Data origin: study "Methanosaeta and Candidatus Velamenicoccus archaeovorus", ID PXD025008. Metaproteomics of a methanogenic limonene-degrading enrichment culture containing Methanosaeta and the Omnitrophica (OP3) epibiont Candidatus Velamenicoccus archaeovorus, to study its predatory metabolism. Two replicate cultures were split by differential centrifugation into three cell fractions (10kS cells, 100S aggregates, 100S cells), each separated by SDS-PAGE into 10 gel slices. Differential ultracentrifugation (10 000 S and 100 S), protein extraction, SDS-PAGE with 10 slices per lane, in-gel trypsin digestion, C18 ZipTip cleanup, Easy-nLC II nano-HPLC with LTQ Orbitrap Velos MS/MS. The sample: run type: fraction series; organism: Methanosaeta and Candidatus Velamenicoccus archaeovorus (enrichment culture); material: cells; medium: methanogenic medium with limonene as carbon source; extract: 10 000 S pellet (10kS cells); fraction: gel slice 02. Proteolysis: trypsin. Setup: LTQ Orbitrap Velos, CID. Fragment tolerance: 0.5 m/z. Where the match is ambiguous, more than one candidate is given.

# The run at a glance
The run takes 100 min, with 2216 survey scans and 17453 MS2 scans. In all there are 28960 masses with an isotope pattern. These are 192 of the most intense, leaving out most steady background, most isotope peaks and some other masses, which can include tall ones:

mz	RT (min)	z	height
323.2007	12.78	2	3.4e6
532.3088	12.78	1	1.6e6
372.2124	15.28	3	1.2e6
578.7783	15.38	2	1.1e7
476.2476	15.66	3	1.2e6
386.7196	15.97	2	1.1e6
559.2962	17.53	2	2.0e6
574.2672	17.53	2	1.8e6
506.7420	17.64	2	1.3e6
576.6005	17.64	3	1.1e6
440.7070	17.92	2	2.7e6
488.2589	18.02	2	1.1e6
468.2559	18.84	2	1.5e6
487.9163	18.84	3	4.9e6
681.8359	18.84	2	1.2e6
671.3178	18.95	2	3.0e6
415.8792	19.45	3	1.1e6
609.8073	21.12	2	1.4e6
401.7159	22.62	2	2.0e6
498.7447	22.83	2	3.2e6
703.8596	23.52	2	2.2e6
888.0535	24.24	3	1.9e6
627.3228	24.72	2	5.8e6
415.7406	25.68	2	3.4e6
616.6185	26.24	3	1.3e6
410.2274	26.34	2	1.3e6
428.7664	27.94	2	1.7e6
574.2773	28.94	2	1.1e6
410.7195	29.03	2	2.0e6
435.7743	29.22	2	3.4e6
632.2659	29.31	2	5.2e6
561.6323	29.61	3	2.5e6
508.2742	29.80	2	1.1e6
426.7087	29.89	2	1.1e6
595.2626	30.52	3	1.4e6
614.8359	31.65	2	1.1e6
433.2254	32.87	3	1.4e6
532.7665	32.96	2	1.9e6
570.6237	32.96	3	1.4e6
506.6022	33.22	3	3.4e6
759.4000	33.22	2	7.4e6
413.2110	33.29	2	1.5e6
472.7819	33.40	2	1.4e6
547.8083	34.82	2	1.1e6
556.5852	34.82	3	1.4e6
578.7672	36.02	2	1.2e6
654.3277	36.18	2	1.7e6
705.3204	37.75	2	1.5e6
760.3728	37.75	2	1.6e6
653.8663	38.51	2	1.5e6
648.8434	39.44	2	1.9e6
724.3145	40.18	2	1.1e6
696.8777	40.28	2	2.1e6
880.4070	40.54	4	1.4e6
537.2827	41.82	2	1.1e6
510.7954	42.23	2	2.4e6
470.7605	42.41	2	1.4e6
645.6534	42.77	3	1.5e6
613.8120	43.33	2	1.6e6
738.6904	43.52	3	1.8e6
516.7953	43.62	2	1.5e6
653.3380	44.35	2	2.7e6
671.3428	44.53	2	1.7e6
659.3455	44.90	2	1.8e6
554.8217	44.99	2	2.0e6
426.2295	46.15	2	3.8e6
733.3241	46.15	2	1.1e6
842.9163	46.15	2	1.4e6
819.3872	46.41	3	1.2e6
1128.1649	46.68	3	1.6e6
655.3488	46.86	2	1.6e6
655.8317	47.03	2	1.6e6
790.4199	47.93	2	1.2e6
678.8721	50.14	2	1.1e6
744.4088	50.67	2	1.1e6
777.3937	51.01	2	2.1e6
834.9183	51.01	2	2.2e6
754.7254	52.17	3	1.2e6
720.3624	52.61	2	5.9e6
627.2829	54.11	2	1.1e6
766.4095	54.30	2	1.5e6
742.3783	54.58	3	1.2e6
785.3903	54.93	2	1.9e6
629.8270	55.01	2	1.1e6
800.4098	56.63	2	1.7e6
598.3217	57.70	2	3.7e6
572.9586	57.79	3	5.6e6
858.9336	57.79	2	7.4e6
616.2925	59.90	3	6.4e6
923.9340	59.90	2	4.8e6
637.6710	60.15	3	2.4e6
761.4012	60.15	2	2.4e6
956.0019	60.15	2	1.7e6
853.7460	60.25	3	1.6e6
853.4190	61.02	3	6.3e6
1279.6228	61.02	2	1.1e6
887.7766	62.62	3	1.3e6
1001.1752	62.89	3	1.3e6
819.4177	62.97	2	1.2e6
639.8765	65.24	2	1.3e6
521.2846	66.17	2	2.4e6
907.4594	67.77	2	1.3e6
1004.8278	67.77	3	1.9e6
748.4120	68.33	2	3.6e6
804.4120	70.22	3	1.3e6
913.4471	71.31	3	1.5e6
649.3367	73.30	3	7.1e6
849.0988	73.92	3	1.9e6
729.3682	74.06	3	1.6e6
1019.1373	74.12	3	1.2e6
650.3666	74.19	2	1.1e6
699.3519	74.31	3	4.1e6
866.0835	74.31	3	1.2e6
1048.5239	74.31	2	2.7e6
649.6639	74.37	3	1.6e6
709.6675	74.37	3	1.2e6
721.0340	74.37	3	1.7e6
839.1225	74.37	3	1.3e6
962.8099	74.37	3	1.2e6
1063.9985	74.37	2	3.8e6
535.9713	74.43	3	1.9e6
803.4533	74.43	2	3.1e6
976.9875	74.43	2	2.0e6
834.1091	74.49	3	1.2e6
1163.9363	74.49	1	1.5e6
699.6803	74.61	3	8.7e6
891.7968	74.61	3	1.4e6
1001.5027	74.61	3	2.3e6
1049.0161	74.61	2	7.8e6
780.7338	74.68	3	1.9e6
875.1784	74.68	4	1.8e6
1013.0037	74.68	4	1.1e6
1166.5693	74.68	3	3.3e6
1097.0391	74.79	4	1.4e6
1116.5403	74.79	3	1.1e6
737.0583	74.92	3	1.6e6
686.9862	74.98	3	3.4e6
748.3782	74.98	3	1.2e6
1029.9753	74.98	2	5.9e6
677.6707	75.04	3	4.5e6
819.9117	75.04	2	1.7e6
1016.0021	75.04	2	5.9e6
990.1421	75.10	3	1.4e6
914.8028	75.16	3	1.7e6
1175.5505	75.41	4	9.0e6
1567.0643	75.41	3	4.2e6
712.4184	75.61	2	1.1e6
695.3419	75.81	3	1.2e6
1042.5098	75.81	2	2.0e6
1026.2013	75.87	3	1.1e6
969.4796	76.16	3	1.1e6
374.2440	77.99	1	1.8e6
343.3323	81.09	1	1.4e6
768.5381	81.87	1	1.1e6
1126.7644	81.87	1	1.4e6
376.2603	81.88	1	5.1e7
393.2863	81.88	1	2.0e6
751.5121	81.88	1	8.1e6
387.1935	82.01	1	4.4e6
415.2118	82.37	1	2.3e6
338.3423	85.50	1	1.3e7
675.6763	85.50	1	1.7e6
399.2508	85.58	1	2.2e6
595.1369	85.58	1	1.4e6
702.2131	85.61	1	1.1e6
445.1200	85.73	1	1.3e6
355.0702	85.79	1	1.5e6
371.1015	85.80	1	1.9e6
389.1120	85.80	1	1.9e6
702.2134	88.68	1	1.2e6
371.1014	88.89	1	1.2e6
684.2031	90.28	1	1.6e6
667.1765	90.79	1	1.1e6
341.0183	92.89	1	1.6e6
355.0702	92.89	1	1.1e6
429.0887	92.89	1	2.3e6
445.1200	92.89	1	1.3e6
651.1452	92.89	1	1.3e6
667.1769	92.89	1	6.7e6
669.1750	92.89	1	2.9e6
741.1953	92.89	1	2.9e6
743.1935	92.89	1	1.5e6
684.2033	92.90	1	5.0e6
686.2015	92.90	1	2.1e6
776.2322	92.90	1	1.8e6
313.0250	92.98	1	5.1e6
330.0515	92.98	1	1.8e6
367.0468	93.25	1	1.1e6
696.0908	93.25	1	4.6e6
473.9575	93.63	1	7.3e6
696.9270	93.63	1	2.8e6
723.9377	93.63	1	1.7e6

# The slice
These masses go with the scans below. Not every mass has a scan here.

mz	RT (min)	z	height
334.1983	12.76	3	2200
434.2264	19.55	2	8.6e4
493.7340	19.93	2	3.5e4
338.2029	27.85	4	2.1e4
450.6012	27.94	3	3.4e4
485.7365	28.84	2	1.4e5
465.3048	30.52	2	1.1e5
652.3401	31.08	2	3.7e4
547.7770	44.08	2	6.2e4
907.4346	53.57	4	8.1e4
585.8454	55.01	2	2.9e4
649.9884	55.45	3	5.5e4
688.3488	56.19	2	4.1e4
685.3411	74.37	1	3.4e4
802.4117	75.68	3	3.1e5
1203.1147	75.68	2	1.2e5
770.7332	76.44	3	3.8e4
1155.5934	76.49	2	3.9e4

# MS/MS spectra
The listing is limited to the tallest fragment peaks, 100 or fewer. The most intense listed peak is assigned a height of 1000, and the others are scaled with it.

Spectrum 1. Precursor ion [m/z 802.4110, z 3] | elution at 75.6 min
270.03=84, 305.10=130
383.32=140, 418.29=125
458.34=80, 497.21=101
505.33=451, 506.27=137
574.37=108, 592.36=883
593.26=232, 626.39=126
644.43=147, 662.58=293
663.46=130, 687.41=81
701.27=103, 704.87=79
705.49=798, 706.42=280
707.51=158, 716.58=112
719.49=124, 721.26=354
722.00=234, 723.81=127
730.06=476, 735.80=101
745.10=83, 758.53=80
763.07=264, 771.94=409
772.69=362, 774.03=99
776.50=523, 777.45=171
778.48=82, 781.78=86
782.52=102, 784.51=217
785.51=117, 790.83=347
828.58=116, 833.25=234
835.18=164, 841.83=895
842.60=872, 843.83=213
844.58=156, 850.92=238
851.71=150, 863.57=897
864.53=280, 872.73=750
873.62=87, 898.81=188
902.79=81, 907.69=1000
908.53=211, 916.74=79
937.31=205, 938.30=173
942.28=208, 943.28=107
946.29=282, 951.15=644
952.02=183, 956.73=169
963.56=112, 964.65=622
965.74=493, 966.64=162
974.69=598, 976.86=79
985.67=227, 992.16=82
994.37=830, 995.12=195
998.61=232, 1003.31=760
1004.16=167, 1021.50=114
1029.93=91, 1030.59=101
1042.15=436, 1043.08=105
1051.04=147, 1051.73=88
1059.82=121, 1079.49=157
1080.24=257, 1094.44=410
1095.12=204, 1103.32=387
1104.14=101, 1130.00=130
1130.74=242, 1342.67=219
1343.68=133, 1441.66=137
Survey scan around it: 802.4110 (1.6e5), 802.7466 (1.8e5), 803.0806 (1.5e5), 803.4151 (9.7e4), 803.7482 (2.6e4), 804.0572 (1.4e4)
Identified fragments:
305.10 y_3
383.32 b_4-H2O
418.29 y_4
458.34 b_5
505.33 y_5
506.27 y_5 isotope
574.37 y_6-H2O
592.36 y_6
593.26 y_6 isotope
644.43 b_7-H2O
705.49 y_7
706.42 y_7 isotope
719.49 b_8
758.53 y_8-H2O
763.07 b_15-H2O++
771.94 b_15++
776.50 y_8
777.45 y_8 isotope
850.92 b_17++
863.57 y_9
864.53 y_9 isotope
872.73 y_17++
907.69 b_18++
946.29 y_18++
951.15 b_19++
963.56 b_10
964.65 y_10
974.69 y_19++
985.67 b_20-H2O++
1003.31 y_20++
1042.15 b_21-H2O++
1059.82 y_21++
1103.32 y_22++
1342.67 b_13
1343.68 b_13 isotope
Assignment: SISLGGFGPFYTDVTSALSSLGTK - 99%

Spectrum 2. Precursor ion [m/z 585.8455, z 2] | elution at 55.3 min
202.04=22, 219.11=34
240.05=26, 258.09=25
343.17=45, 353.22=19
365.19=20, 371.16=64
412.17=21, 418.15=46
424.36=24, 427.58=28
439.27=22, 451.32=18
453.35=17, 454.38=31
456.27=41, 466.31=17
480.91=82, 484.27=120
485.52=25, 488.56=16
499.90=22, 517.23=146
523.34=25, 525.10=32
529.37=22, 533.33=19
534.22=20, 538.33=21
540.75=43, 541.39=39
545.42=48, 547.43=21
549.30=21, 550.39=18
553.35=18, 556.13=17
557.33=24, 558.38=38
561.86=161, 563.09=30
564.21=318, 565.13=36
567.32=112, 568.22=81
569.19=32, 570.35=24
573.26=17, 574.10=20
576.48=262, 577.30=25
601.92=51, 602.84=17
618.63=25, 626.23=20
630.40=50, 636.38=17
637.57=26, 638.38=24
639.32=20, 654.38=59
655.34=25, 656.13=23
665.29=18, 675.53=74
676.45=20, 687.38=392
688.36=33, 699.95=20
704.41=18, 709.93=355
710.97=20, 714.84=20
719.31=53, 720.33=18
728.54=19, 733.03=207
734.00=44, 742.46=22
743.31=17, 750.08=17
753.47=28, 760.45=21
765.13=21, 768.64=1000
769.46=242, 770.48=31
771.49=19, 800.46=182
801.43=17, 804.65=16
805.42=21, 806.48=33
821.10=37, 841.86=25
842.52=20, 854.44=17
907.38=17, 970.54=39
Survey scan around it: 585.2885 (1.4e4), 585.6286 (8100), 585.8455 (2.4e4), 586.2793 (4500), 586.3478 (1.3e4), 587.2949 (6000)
Identified fragments:
240.05 b_3-H2O
258.09 b_3
343.17 a_4
371.16 b_4
418.15 y_3
456.27 a_5
484.27 b_5
517.23 y_4
523.34 b_6-H2O
541.39 b_6
630.40 y_5
654.38 b_7
655.34 b_7 isotope
687.38 y_6
688.36 y_6 isotope
753.47 b_8
800.46 y_7
801.43 y_7 isotope
970.54 y_9
Assignment: LSGLLGIVNER - 99%

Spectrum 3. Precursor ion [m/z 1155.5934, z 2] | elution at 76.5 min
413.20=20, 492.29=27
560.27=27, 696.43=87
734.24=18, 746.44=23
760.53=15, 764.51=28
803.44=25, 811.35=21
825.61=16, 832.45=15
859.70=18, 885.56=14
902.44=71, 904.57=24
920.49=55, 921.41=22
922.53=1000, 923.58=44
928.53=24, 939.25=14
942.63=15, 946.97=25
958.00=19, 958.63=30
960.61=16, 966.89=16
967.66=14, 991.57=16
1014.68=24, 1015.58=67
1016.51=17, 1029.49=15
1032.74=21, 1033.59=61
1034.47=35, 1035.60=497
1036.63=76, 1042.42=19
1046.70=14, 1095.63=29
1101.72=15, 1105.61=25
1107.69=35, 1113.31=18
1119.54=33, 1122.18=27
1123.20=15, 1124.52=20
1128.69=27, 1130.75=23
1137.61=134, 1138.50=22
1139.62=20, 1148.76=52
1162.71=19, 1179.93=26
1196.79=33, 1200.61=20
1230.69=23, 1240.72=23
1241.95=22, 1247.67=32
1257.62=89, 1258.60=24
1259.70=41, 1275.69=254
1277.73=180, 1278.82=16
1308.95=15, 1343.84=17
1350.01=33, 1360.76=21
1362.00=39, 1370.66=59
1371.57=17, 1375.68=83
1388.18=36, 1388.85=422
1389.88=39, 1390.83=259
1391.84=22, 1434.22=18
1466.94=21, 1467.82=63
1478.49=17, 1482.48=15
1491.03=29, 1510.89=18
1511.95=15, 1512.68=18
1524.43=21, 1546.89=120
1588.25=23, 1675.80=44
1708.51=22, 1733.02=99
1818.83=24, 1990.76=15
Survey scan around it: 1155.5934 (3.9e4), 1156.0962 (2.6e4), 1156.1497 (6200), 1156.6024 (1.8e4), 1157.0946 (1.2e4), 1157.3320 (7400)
Identified fragments:
492.29 y_4
560.27 b_5-H2O
696.43 y_6
746.44 b_7-H2O
764.51 b_7
803.44 b_8-H2O
902.44 b_9-H2O
904.57 y_8-H2O
920.49 b_9
921.41 b_9 isotope
922.53 y_8
923.58 y_8 isotope
1015.58 b_10-H2O
1016.51 b_10-H2O isotope
1033.59 b_10
1034.47 b_10 isotope
1035.60 y_9
1036.63 y_9 isotope
1130.75 y_10-H2O
1148.76 y_10
1247.67 a_12
1257.62 b_12-H2O
1258.60 b_12-H2O isotope
1259.70 y_11-H2O
1275.69 b_12
1277.73 y_11
1278.82 y_11 isotope
1360.76 a_13
1370.66 b_13-H2O
1371.57 b_13-H2O isotope
1388.85 b_13
1389.88 b_13 isotope
1390.83 y_12
1391.84 y_12 isotope
1467.82 b_14-H2O
1546.89 y_14
1733.02 y_16
1818.83 b_17
Assignment: EGLMFGEGVLEILPEGFGFLR - 99%

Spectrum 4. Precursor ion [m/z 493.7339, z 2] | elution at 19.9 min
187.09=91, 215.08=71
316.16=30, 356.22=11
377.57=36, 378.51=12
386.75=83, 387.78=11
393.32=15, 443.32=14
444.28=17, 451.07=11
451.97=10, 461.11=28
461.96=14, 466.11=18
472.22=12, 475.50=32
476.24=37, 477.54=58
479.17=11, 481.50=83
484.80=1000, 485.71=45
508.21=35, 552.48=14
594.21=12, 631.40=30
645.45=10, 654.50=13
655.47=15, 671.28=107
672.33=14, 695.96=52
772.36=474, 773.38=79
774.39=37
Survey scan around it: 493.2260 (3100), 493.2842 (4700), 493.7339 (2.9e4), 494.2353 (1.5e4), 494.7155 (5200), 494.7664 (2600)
Identified fragments:
187.09 a_2
215.08 b_2
316.16 b_3
386.75 y_6++
461.11 b_4-H2O
484.80 p-H2O++
508.21 y_4
671.28 y_5
672.33 y_5 isotope
772.36 y_6
773.38 y_6 isotope
Assignment: TLTYDM[Oxidation]AR - 99%

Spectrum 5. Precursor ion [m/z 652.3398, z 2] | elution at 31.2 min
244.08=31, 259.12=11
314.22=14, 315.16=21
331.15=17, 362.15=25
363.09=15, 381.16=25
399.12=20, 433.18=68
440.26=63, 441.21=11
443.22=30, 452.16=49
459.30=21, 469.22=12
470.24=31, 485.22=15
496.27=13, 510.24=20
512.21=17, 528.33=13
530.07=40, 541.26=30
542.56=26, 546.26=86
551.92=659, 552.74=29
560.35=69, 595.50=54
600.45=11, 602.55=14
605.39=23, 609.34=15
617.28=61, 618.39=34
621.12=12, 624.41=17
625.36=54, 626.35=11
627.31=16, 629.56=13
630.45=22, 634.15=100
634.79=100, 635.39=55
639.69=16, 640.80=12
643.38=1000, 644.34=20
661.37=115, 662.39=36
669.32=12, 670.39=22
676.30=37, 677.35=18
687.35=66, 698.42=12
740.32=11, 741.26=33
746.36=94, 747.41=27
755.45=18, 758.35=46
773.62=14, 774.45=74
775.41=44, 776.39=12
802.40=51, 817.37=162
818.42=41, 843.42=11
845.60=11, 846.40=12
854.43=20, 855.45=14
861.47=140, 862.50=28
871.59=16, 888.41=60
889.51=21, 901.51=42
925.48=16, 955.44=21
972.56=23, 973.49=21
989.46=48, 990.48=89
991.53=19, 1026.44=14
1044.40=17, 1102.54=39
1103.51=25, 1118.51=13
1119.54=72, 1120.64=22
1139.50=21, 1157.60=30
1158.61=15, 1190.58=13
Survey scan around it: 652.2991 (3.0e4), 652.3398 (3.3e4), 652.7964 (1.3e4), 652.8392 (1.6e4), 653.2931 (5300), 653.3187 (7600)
Identified fragments:
443.22 b_4
459.30 y_5
546.26 y_6
560.35 y_11++
625.36 b_6-H2O
626.35 b_6-H2O isotope
643.38 p-H2O++
661.37 y_7
662.39 y_7 isotope
758.35 b_7
774.45 y_8
775.41 y_8 isotope
817.37 a_8
861.47 y_9
862.50 y_9 isotope
955.44 b_10-H2O
972.56 y_10-H2O
990.48 y_10
991.53 y_10 isotope
1102.54 y_11-NH3
1103.51 y_11-NH3 isotope
1119.54 y_11
1120.64 y_11 isotope
1139.50 b_12-H2O
1157.60 b_12
1158.61 b_12 isotope
Assignment: LAEESIDSGAAIK - 99%

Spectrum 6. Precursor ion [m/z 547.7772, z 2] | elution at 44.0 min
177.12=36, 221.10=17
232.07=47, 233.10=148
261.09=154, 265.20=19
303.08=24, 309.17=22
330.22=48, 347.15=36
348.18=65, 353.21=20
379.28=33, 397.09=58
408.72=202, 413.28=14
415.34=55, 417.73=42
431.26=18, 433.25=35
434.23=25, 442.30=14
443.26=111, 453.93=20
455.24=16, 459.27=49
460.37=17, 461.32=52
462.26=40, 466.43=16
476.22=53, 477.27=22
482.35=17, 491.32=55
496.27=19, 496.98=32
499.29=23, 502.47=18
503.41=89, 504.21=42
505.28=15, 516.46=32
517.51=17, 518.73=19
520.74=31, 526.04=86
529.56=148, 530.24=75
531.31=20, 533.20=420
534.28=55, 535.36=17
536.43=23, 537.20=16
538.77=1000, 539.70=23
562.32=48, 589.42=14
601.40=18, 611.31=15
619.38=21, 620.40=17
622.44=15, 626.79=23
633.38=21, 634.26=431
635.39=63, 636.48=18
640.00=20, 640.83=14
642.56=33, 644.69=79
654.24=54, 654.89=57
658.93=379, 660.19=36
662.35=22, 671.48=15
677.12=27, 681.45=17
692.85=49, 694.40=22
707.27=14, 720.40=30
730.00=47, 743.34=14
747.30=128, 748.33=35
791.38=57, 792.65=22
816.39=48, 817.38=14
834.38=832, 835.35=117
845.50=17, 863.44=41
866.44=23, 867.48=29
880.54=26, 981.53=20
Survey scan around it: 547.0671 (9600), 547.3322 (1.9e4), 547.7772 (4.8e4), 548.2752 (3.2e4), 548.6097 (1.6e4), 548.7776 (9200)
Identified fragments:
232.07 y_2
233.10 a_2
261.09 b_2
347.15 y_3
348.18 b_3
408.72 y_8-H2O++
433.25 a_4
443.26 b_4-H2O
461.32 b_4
476.22 y_4
477.27 y_4 isotope
533.20 y_5
538.77 p-H2O++
562.32 b_5
619.38 b_6
634.26 y_6
635.39 y_6 isotope
720.40 a_7
747.30 y_7
816.39 y_8-H2O
834.38 y_8
835.35 y_8 isotope
863.44 b_8
981.53 y_9
Assignment: LFSLTGEDGR - 99%

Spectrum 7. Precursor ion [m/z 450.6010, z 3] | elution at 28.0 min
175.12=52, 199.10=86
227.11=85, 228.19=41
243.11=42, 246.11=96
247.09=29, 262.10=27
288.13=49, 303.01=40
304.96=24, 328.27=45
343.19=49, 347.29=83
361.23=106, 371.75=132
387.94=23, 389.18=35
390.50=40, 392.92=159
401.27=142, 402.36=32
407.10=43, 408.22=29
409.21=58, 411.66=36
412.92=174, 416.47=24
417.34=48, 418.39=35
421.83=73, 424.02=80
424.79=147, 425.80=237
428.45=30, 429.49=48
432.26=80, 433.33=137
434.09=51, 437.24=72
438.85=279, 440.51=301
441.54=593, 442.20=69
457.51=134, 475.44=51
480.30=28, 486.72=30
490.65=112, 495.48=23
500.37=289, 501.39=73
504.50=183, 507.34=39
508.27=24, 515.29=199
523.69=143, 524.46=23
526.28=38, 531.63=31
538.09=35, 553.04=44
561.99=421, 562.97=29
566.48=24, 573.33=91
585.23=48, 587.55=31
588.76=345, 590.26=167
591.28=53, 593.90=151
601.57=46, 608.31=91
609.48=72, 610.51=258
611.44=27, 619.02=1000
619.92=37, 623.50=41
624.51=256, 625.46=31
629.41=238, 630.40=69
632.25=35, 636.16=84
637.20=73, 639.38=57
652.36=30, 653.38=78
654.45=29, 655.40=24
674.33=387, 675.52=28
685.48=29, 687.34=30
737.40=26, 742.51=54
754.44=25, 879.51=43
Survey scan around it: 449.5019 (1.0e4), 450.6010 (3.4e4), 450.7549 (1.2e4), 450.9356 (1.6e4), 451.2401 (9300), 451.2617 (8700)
Identified fragments:
175.12 y_1
343.19 b_3
361.23 b_6++
371.75 y_6++
392.92 b_10+++
401.27 y_3
402.36 y_3 isotope
425.80 b_7++
440.51 y_7++
500.37 y_4
501.39 y_4 isotope
504.50 y_8++
561.99 y_9++
588.76 b_10++
608.31 b_5
619.02 y_10++
629.41 y_5
630.40 y_5 isotope
742.51 y_6
879.51 y_7
Assignment: INDKHIEVIIR - 99%

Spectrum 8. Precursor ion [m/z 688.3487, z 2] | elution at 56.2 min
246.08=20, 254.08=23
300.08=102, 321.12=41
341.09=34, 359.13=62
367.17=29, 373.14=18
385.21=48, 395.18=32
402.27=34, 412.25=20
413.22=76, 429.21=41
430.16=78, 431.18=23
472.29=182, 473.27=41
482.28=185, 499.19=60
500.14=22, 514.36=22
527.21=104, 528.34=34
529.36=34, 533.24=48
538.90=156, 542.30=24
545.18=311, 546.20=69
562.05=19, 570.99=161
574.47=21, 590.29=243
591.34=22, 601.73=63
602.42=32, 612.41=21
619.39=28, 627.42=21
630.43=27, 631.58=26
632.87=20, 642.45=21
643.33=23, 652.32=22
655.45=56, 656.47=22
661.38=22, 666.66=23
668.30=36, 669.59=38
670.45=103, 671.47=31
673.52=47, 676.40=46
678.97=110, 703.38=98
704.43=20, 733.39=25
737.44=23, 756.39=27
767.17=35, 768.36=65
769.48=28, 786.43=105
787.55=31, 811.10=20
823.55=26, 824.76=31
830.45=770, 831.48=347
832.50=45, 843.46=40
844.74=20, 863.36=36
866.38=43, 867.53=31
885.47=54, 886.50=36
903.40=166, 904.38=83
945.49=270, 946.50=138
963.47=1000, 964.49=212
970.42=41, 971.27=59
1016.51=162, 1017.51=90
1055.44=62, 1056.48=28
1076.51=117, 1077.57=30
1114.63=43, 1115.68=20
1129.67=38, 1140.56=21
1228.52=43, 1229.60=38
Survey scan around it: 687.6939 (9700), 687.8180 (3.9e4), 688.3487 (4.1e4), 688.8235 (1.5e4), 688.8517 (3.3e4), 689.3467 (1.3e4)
Identified fragments:
300.08 b_3
321.12 y_2
385.21 a_4
395.18 b_4-H2O
413.22 b_4
482.28 a_5 or y_8++
533.24 y_4
538.90 y_9++
590.29 y_5
591.34 y_5 isotope
703.38 y_6
704.43 y_6 isotope
768.36 b_7-H2O
769.48 b_7-H2O isotope
786.43 b_7
787.55 b_7 isotope
843.46 b_8
866.38 y_7
945.49 y_8-H2O
946.50 y_8-H2O isotope
963.47 y_8
964.49 y_8 isotope
1055.44 b_10
1056.48 b_10 isotope
1076.51 y_9
1077.57 y_9 isotope
Assignment: EGILPYLGPDC[Propionamide]K - 99%

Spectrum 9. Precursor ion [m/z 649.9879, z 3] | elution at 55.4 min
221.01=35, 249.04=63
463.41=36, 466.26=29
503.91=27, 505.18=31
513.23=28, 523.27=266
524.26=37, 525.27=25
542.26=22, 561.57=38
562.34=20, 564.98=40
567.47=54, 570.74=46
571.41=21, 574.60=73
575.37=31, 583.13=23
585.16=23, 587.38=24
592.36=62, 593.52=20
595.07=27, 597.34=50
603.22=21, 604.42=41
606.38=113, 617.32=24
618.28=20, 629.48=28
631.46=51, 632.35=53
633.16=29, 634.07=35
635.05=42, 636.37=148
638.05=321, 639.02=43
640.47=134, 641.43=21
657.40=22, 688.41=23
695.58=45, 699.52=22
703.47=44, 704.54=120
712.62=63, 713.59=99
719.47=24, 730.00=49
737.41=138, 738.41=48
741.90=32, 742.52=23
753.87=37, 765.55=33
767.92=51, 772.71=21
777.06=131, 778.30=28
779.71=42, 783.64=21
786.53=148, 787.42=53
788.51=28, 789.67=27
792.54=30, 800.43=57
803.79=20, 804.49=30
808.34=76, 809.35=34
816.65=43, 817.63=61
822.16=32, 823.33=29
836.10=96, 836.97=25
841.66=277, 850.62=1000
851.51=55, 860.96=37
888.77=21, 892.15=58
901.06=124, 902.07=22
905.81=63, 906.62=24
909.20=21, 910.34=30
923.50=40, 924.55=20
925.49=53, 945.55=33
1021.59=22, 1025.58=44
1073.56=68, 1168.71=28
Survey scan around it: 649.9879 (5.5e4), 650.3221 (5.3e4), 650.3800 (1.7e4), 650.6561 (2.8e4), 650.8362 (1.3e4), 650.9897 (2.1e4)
Identified fragments:
466.26 y_4
523.27 y_5
524.26 y_5 isotope
606.38 b_11++
636.37 y_6
704.54 b_13-H2O++
713.59 b_13++
737.41 y_7
738.41 y_7 isotope
777.06 y_15++
800.43 b_6
836.10 b_16++
841.66 y_16-H2O++
850.62 y_16++
901.06 y_17++
923.50 y_9
924.55 y_9 isotope
1025.58 b_9
Assignment: FTFEKFPGADATLGTSMK - 99%

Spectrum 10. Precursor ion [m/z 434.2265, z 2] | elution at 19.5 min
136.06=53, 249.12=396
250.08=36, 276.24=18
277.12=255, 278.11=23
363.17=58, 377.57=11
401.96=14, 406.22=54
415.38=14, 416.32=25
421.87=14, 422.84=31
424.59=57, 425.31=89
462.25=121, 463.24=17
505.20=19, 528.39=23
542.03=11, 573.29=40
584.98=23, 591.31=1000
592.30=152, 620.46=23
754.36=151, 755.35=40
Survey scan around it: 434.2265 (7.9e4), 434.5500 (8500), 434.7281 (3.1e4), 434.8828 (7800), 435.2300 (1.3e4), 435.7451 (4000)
Identified fragments:
136.06 Y immonium
249.12 a_2
276.24 y_2
277.12 b_2
363.17 y_3
406.22 b_3
425.31 p-H2O++
462.25 y_4
463.24 y_4 isotope
573.29 y_5-H2O
591.31 y_5
592.30 b_5
754.36 y_6
755.35 y_6 isotope
Assignment: LYEVSEK - 99%

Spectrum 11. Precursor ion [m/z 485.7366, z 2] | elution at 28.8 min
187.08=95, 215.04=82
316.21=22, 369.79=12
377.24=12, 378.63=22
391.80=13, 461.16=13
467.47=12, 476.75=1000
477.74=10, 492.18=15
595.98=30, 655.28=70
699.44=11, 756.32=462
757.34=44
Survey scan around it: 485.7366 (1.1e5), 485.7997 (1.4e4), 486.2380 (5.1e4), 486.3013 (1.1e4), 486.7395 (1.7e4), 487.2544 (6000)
Compared with scan 4, the neutral mass is about 15.99 Da lighter. Shared peaks include scan 4's b_2 and b_3. Shifted by that mass, divided by the ion's charge: that scan's y_5 to 655.28, y_6 to 756.32, y_6++ to 378.63.
Identified fragments:
187.08 a_2
215.04 b_2
316.21 b_3
377.24 y_3
378.63 y_6++
476.75 p-H2O++
655.28 y_5
756.32 y_6
757.34 y_6 isotope
Assignment: TLTYDMAR - 99%

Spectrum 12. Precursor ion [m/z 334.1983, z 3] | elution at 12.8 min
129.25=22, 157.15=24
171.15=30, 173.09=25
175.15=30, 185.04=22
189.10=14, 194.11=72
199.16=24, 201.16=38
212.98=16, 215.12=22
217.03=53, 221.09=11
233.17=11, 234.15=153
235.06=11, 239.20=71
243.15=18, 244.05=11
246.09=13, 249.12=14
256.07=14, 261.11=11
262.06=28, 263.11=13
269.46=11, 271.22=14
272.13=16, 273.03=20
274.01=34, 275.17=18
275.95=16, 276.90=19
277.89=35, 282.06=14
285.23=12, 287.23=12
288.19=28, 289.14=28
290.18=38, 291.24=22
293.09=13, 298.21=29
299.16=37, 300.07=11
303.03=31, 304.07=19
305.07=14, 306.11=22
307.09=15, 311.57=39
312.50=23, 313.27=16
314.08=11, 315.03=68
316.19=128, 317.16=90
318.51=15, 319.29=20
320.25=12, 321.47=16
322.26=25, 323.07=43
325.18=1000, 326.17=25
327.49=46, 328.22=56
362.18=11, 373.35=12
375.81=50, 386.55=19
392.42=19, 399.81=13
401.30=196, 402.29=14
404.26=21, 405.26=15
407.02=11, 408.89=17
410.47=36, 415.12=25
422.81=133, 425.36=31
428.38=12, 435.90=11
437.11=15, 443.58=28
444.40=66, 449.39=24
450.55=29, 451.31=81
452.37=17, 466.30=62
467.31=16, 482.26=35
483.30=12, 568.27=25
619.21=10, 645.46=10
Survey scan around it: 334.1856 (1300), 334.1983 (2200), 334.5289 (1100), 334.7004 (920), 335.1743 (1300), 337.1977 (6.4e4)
Identified fragments: none made
Assignment: no peptide assigned

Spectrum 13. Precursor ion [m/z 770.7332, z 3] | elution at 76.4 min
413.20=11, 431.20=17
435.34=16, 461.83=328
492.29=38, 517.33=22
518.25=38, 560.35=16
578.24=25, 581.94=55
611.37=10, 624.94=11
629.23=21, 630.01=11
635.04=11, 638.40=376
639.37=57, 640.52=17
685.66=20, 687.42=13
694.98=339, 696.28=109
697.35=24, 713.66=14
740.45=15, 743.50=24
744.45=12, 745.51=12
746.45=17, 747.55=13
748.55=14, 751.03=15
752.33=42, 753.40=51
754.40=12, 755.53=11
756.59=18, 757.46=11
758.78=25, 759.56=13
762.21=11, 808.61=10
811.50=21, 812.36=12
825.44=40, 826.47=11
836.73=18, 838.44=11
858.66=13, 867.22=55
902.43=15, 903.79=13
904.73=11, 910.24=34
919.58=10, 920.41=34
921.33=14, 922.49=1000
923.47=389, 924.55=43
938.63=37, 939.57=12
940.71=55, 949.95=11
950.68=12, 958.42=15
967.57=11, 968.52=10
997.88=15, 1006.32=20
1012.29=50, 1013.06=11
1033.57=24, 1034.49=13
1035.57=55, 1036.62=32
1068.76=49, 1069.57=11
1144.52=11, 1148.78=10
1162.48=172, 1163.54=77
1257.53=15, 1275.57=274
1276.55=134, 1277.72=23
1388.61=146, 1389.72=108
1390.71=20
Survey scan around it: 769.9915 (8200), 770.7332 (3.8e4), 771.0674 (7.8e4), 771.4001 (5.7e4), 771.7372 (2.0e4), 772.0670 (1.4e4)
The same neutral mass as scan 3, at another charge and at about the same time. The peaks in common include that scan's b_9, b_10, b_12, b_13, y_4, y_8 and y_9.
Identified fragments:
461.83 y_8++
492.29 y_4
517.33 b_10++
518.25 y_9++
578.24 b_5
581.94 b_11++
638.40 b_12++
694.98 b_13++
696.28 y_6 or y_12++
743.50 b_14++
825.44 y_7
826.47 y_7 isotope
867.22 y_16++
920.41 b_9
921.33 b_9 isotope
922.49 y_8
923.47 y_8 isotope
938.63 b_18++
940.71 y_17++
1033.57 b_10
1034.49 b_10 isotope
1035.57 y_9
1036.62 y_9 isotope
1068.76 b_20++
1162.48 b_11
1163.54 b_11 isotope
1275.57 b_12
1276.55 b_12 isotope
1388.61 b_13
1389.72 b_13 isotope
Assignment: EGLMFGEGVLEILPEGFGFLR - 99%

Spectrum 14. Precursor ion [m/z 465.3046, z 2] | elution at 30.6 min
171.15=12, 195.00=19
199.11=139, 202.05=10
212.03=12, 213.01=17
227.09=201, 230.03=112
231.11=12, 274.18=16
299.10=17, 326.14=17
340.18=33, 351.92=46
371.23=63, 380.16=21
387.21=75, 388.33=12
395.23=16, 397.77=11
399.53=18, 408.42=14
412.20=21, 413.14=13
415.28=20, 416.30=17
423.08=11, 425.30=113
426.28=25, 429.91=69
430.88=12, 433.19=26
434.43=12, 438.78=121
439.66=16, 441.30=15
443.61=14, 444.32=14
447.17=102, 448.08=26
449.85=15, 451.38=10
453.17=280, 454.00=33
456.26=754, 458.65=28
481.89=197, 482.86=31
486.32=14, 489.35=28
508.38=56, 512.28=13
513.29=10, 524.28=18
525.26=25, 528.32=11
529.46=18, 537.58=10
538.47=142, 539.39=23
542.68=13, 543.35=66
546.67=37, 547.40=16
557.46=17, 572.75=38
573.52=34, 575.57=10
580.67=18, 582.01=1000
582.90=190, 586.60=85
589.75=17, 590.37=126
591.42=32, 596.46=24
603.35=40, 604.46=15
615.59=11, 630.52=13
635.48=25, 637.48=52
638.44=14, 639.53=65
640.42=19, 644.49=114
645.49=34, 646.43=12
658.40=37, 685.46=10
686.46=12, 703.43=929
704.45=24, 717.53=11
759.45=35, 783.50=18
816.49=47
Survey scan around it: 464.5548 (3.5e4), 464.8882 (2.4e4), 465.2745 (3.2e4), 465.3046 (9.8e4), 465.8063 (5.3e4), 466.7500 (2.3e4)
Identified fragments:
199.11 a_2
227.09 b_2
340.18 b_3
371.23 y_3-NH3
456.26 p-H2O++
489.35 y_4
590.37 y_5
591.42 y_5 isotope
637.48 b_6-H2O
638.44 b_6-H2O isotope
703.43 y_6
704.45 y_6 isotope
816.49 y_7
Assignment: IIITTIQK - 98%

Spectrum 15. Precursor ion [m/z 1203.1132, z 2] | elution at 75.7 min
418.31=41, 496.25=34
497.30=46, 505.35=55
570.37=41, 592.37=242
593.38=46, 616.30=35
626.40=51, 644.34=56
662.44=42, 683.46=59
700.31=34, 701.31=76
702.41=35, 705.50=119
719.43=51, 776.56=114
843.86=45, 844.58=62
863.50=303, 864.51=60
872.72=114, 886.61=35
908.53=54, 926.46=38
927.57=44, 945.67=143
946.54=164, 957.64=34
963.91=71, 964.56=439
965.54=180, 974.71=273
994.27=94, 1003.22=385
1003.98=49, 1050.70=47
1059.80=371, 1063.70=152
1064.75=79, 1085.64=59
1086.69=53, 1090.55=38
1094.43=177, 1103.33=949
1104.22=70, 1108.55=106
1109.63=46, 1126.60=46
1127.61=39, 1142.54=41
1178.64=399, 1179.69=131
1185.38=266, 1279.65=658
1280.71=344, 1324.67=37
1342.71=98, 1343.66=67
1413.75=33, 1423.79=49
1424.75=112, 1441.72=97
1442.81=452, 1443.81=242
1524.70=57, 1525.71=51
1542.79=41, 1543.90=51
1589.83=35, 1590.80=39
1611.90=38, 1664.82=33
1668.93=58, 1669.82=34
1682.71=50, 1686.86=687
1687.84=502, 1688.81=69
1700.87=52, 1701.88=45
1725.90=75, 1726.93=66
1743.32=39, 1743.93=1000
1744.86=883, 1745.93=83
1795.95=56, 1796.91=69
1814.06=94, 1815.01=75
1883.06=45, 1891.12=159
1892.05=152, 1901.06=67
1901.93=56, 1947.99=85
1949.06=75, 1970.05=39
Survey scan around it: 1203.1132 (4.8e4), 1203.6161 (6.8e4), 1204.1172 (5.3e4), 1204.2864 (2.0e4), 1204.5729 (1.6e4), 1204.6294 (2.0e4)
The same neutral mass as scan 1, at another charge and at about the same time. Shared peaks include that scan's y_8, y_9, y_10, y_17++, y_19++, y_20++, y_21++ and y_22++.
Identified fragments:
418.31 y_4
497.30 b_6-H2O
505.35 y_5
592.37 y_6
593.38 y_6 isotope
644.34 b_7-H2O
662.44 b_7
701.31 b_8-H2O
705.50 y_7
719.43 b_8
776.56 y_8
863.50 y_9
864.51 y_9 isotope
872.72 y_17++
964.56 y_10
965.54 y_10 isotope
974.71 y_19++
994.27 y_20-H2O++
1003.22 y_20++
1059.80 y_21++
1063.70 y_11
1064.75 y_11 isotope
1103.33 y_22++
1108.55 b_11-H2O
1109.63 b_11-H2O isotope
1126.60 b_11
1127.61 b_11 isotope
1178.64 y_12
1179.69 y_12 isotope
1279.65 y_13
1280.71 y_13 isotope
1324.67 b_13-H2O
1342.71 b_13
1343.66 b_13 isotope
1413.75 a_14
1423.79 b_14-H2O
1424.75 y_14-H2O
1441.72 b_14
1442.81 y_14
1443.81 y_14 isotope
1524.70 b_15-H2O
1525.71 b_15-H2O isotope
1542.79 b_15
1589.83 y_15
1590.80 y_15 isotope
1611.90 b_16-H2O
1668.93 y_16-H2O
1686.86 y_16
1687.84 y_16 isotope
1700.87 b_17
1701.88 b_17 isotope
1725.90 y_17-H2O
1743.93 y_17
1744.86 y_17 isotope
1795.95 b_18-H2O
1814.06 b_18
1815.01 b_18 isotope
1883.06 b_19-H2O
1891.12 y_18
1892.05 y_18 isotope
1901.06 b_19
1901.93 b_19 isotope
1947.99 y_19
1949.06 y_19 isotope
1970.05 b_20-H2O
Assignment: SISLGGFGPFYTDVTSALSSLGTK - 99%

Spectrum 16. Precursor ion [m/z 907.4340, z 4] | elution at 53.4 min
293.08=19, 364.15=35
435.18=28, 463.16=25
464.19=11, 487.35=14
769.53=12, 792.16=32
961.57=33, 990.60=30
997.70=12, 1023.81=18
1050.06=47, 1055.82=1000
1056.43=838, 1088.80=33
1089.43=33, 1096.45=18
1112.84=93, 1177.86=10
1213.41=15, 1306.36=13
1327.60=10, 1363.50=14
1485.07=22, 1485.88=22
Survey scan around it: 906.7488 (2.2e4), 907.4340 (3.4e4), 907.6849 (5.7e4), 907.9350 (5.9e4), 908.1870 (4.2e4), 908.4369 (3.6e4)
Identified fragments:
293.08 b_2
364.15 b_3
463.16 b_4
769.53 y_7
961.57 y_26+++
990.60 y_27+++
1055.82 y_29+++
1088.80 y_30+++
1112.84 y_10
1485.07 y_27++
Assignment: YEAVPVSGVDNAAYYYSTYSEGKDEVPVSPNKK - 90%

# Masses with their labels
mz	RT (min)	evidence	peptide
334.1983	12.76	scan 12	unlabelled
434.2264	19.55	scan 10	LYEVSEK
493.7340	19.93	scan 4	TLTYDM[Oxidation]AR
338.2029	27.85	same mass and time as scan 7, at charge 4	INDKHIEVIIR
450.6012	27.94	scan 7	INDKHIEVIIR
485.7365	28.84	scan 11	TLTYDMAR
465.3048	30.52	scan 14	IIITTIQK
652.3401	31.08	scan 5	LAEESIDSGAAIK
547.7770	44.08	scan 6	LFSLTGEDGR
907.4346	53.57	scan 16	YEAVPVSGVDNAAYYYSTYSEGKDEVPVSPNKK
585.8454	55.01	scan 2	LSGLLGIVNER
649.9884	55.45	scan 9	FTFEKFPGADATLGTSMK
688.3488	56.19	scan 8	EGILPYLGPDC[Propionamide]K
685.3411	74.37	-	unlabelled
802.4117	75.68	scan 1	SISLGGFGPFYTDVTSALSSLGTK
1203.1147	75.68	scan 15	SISLGGFGPFYTDVTSALSSLGTK
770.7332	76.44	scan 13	EGLMFGEGVLEILPEGFGFLR
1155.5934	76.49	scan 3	EGLMFGEGVLEILPEGFGFLR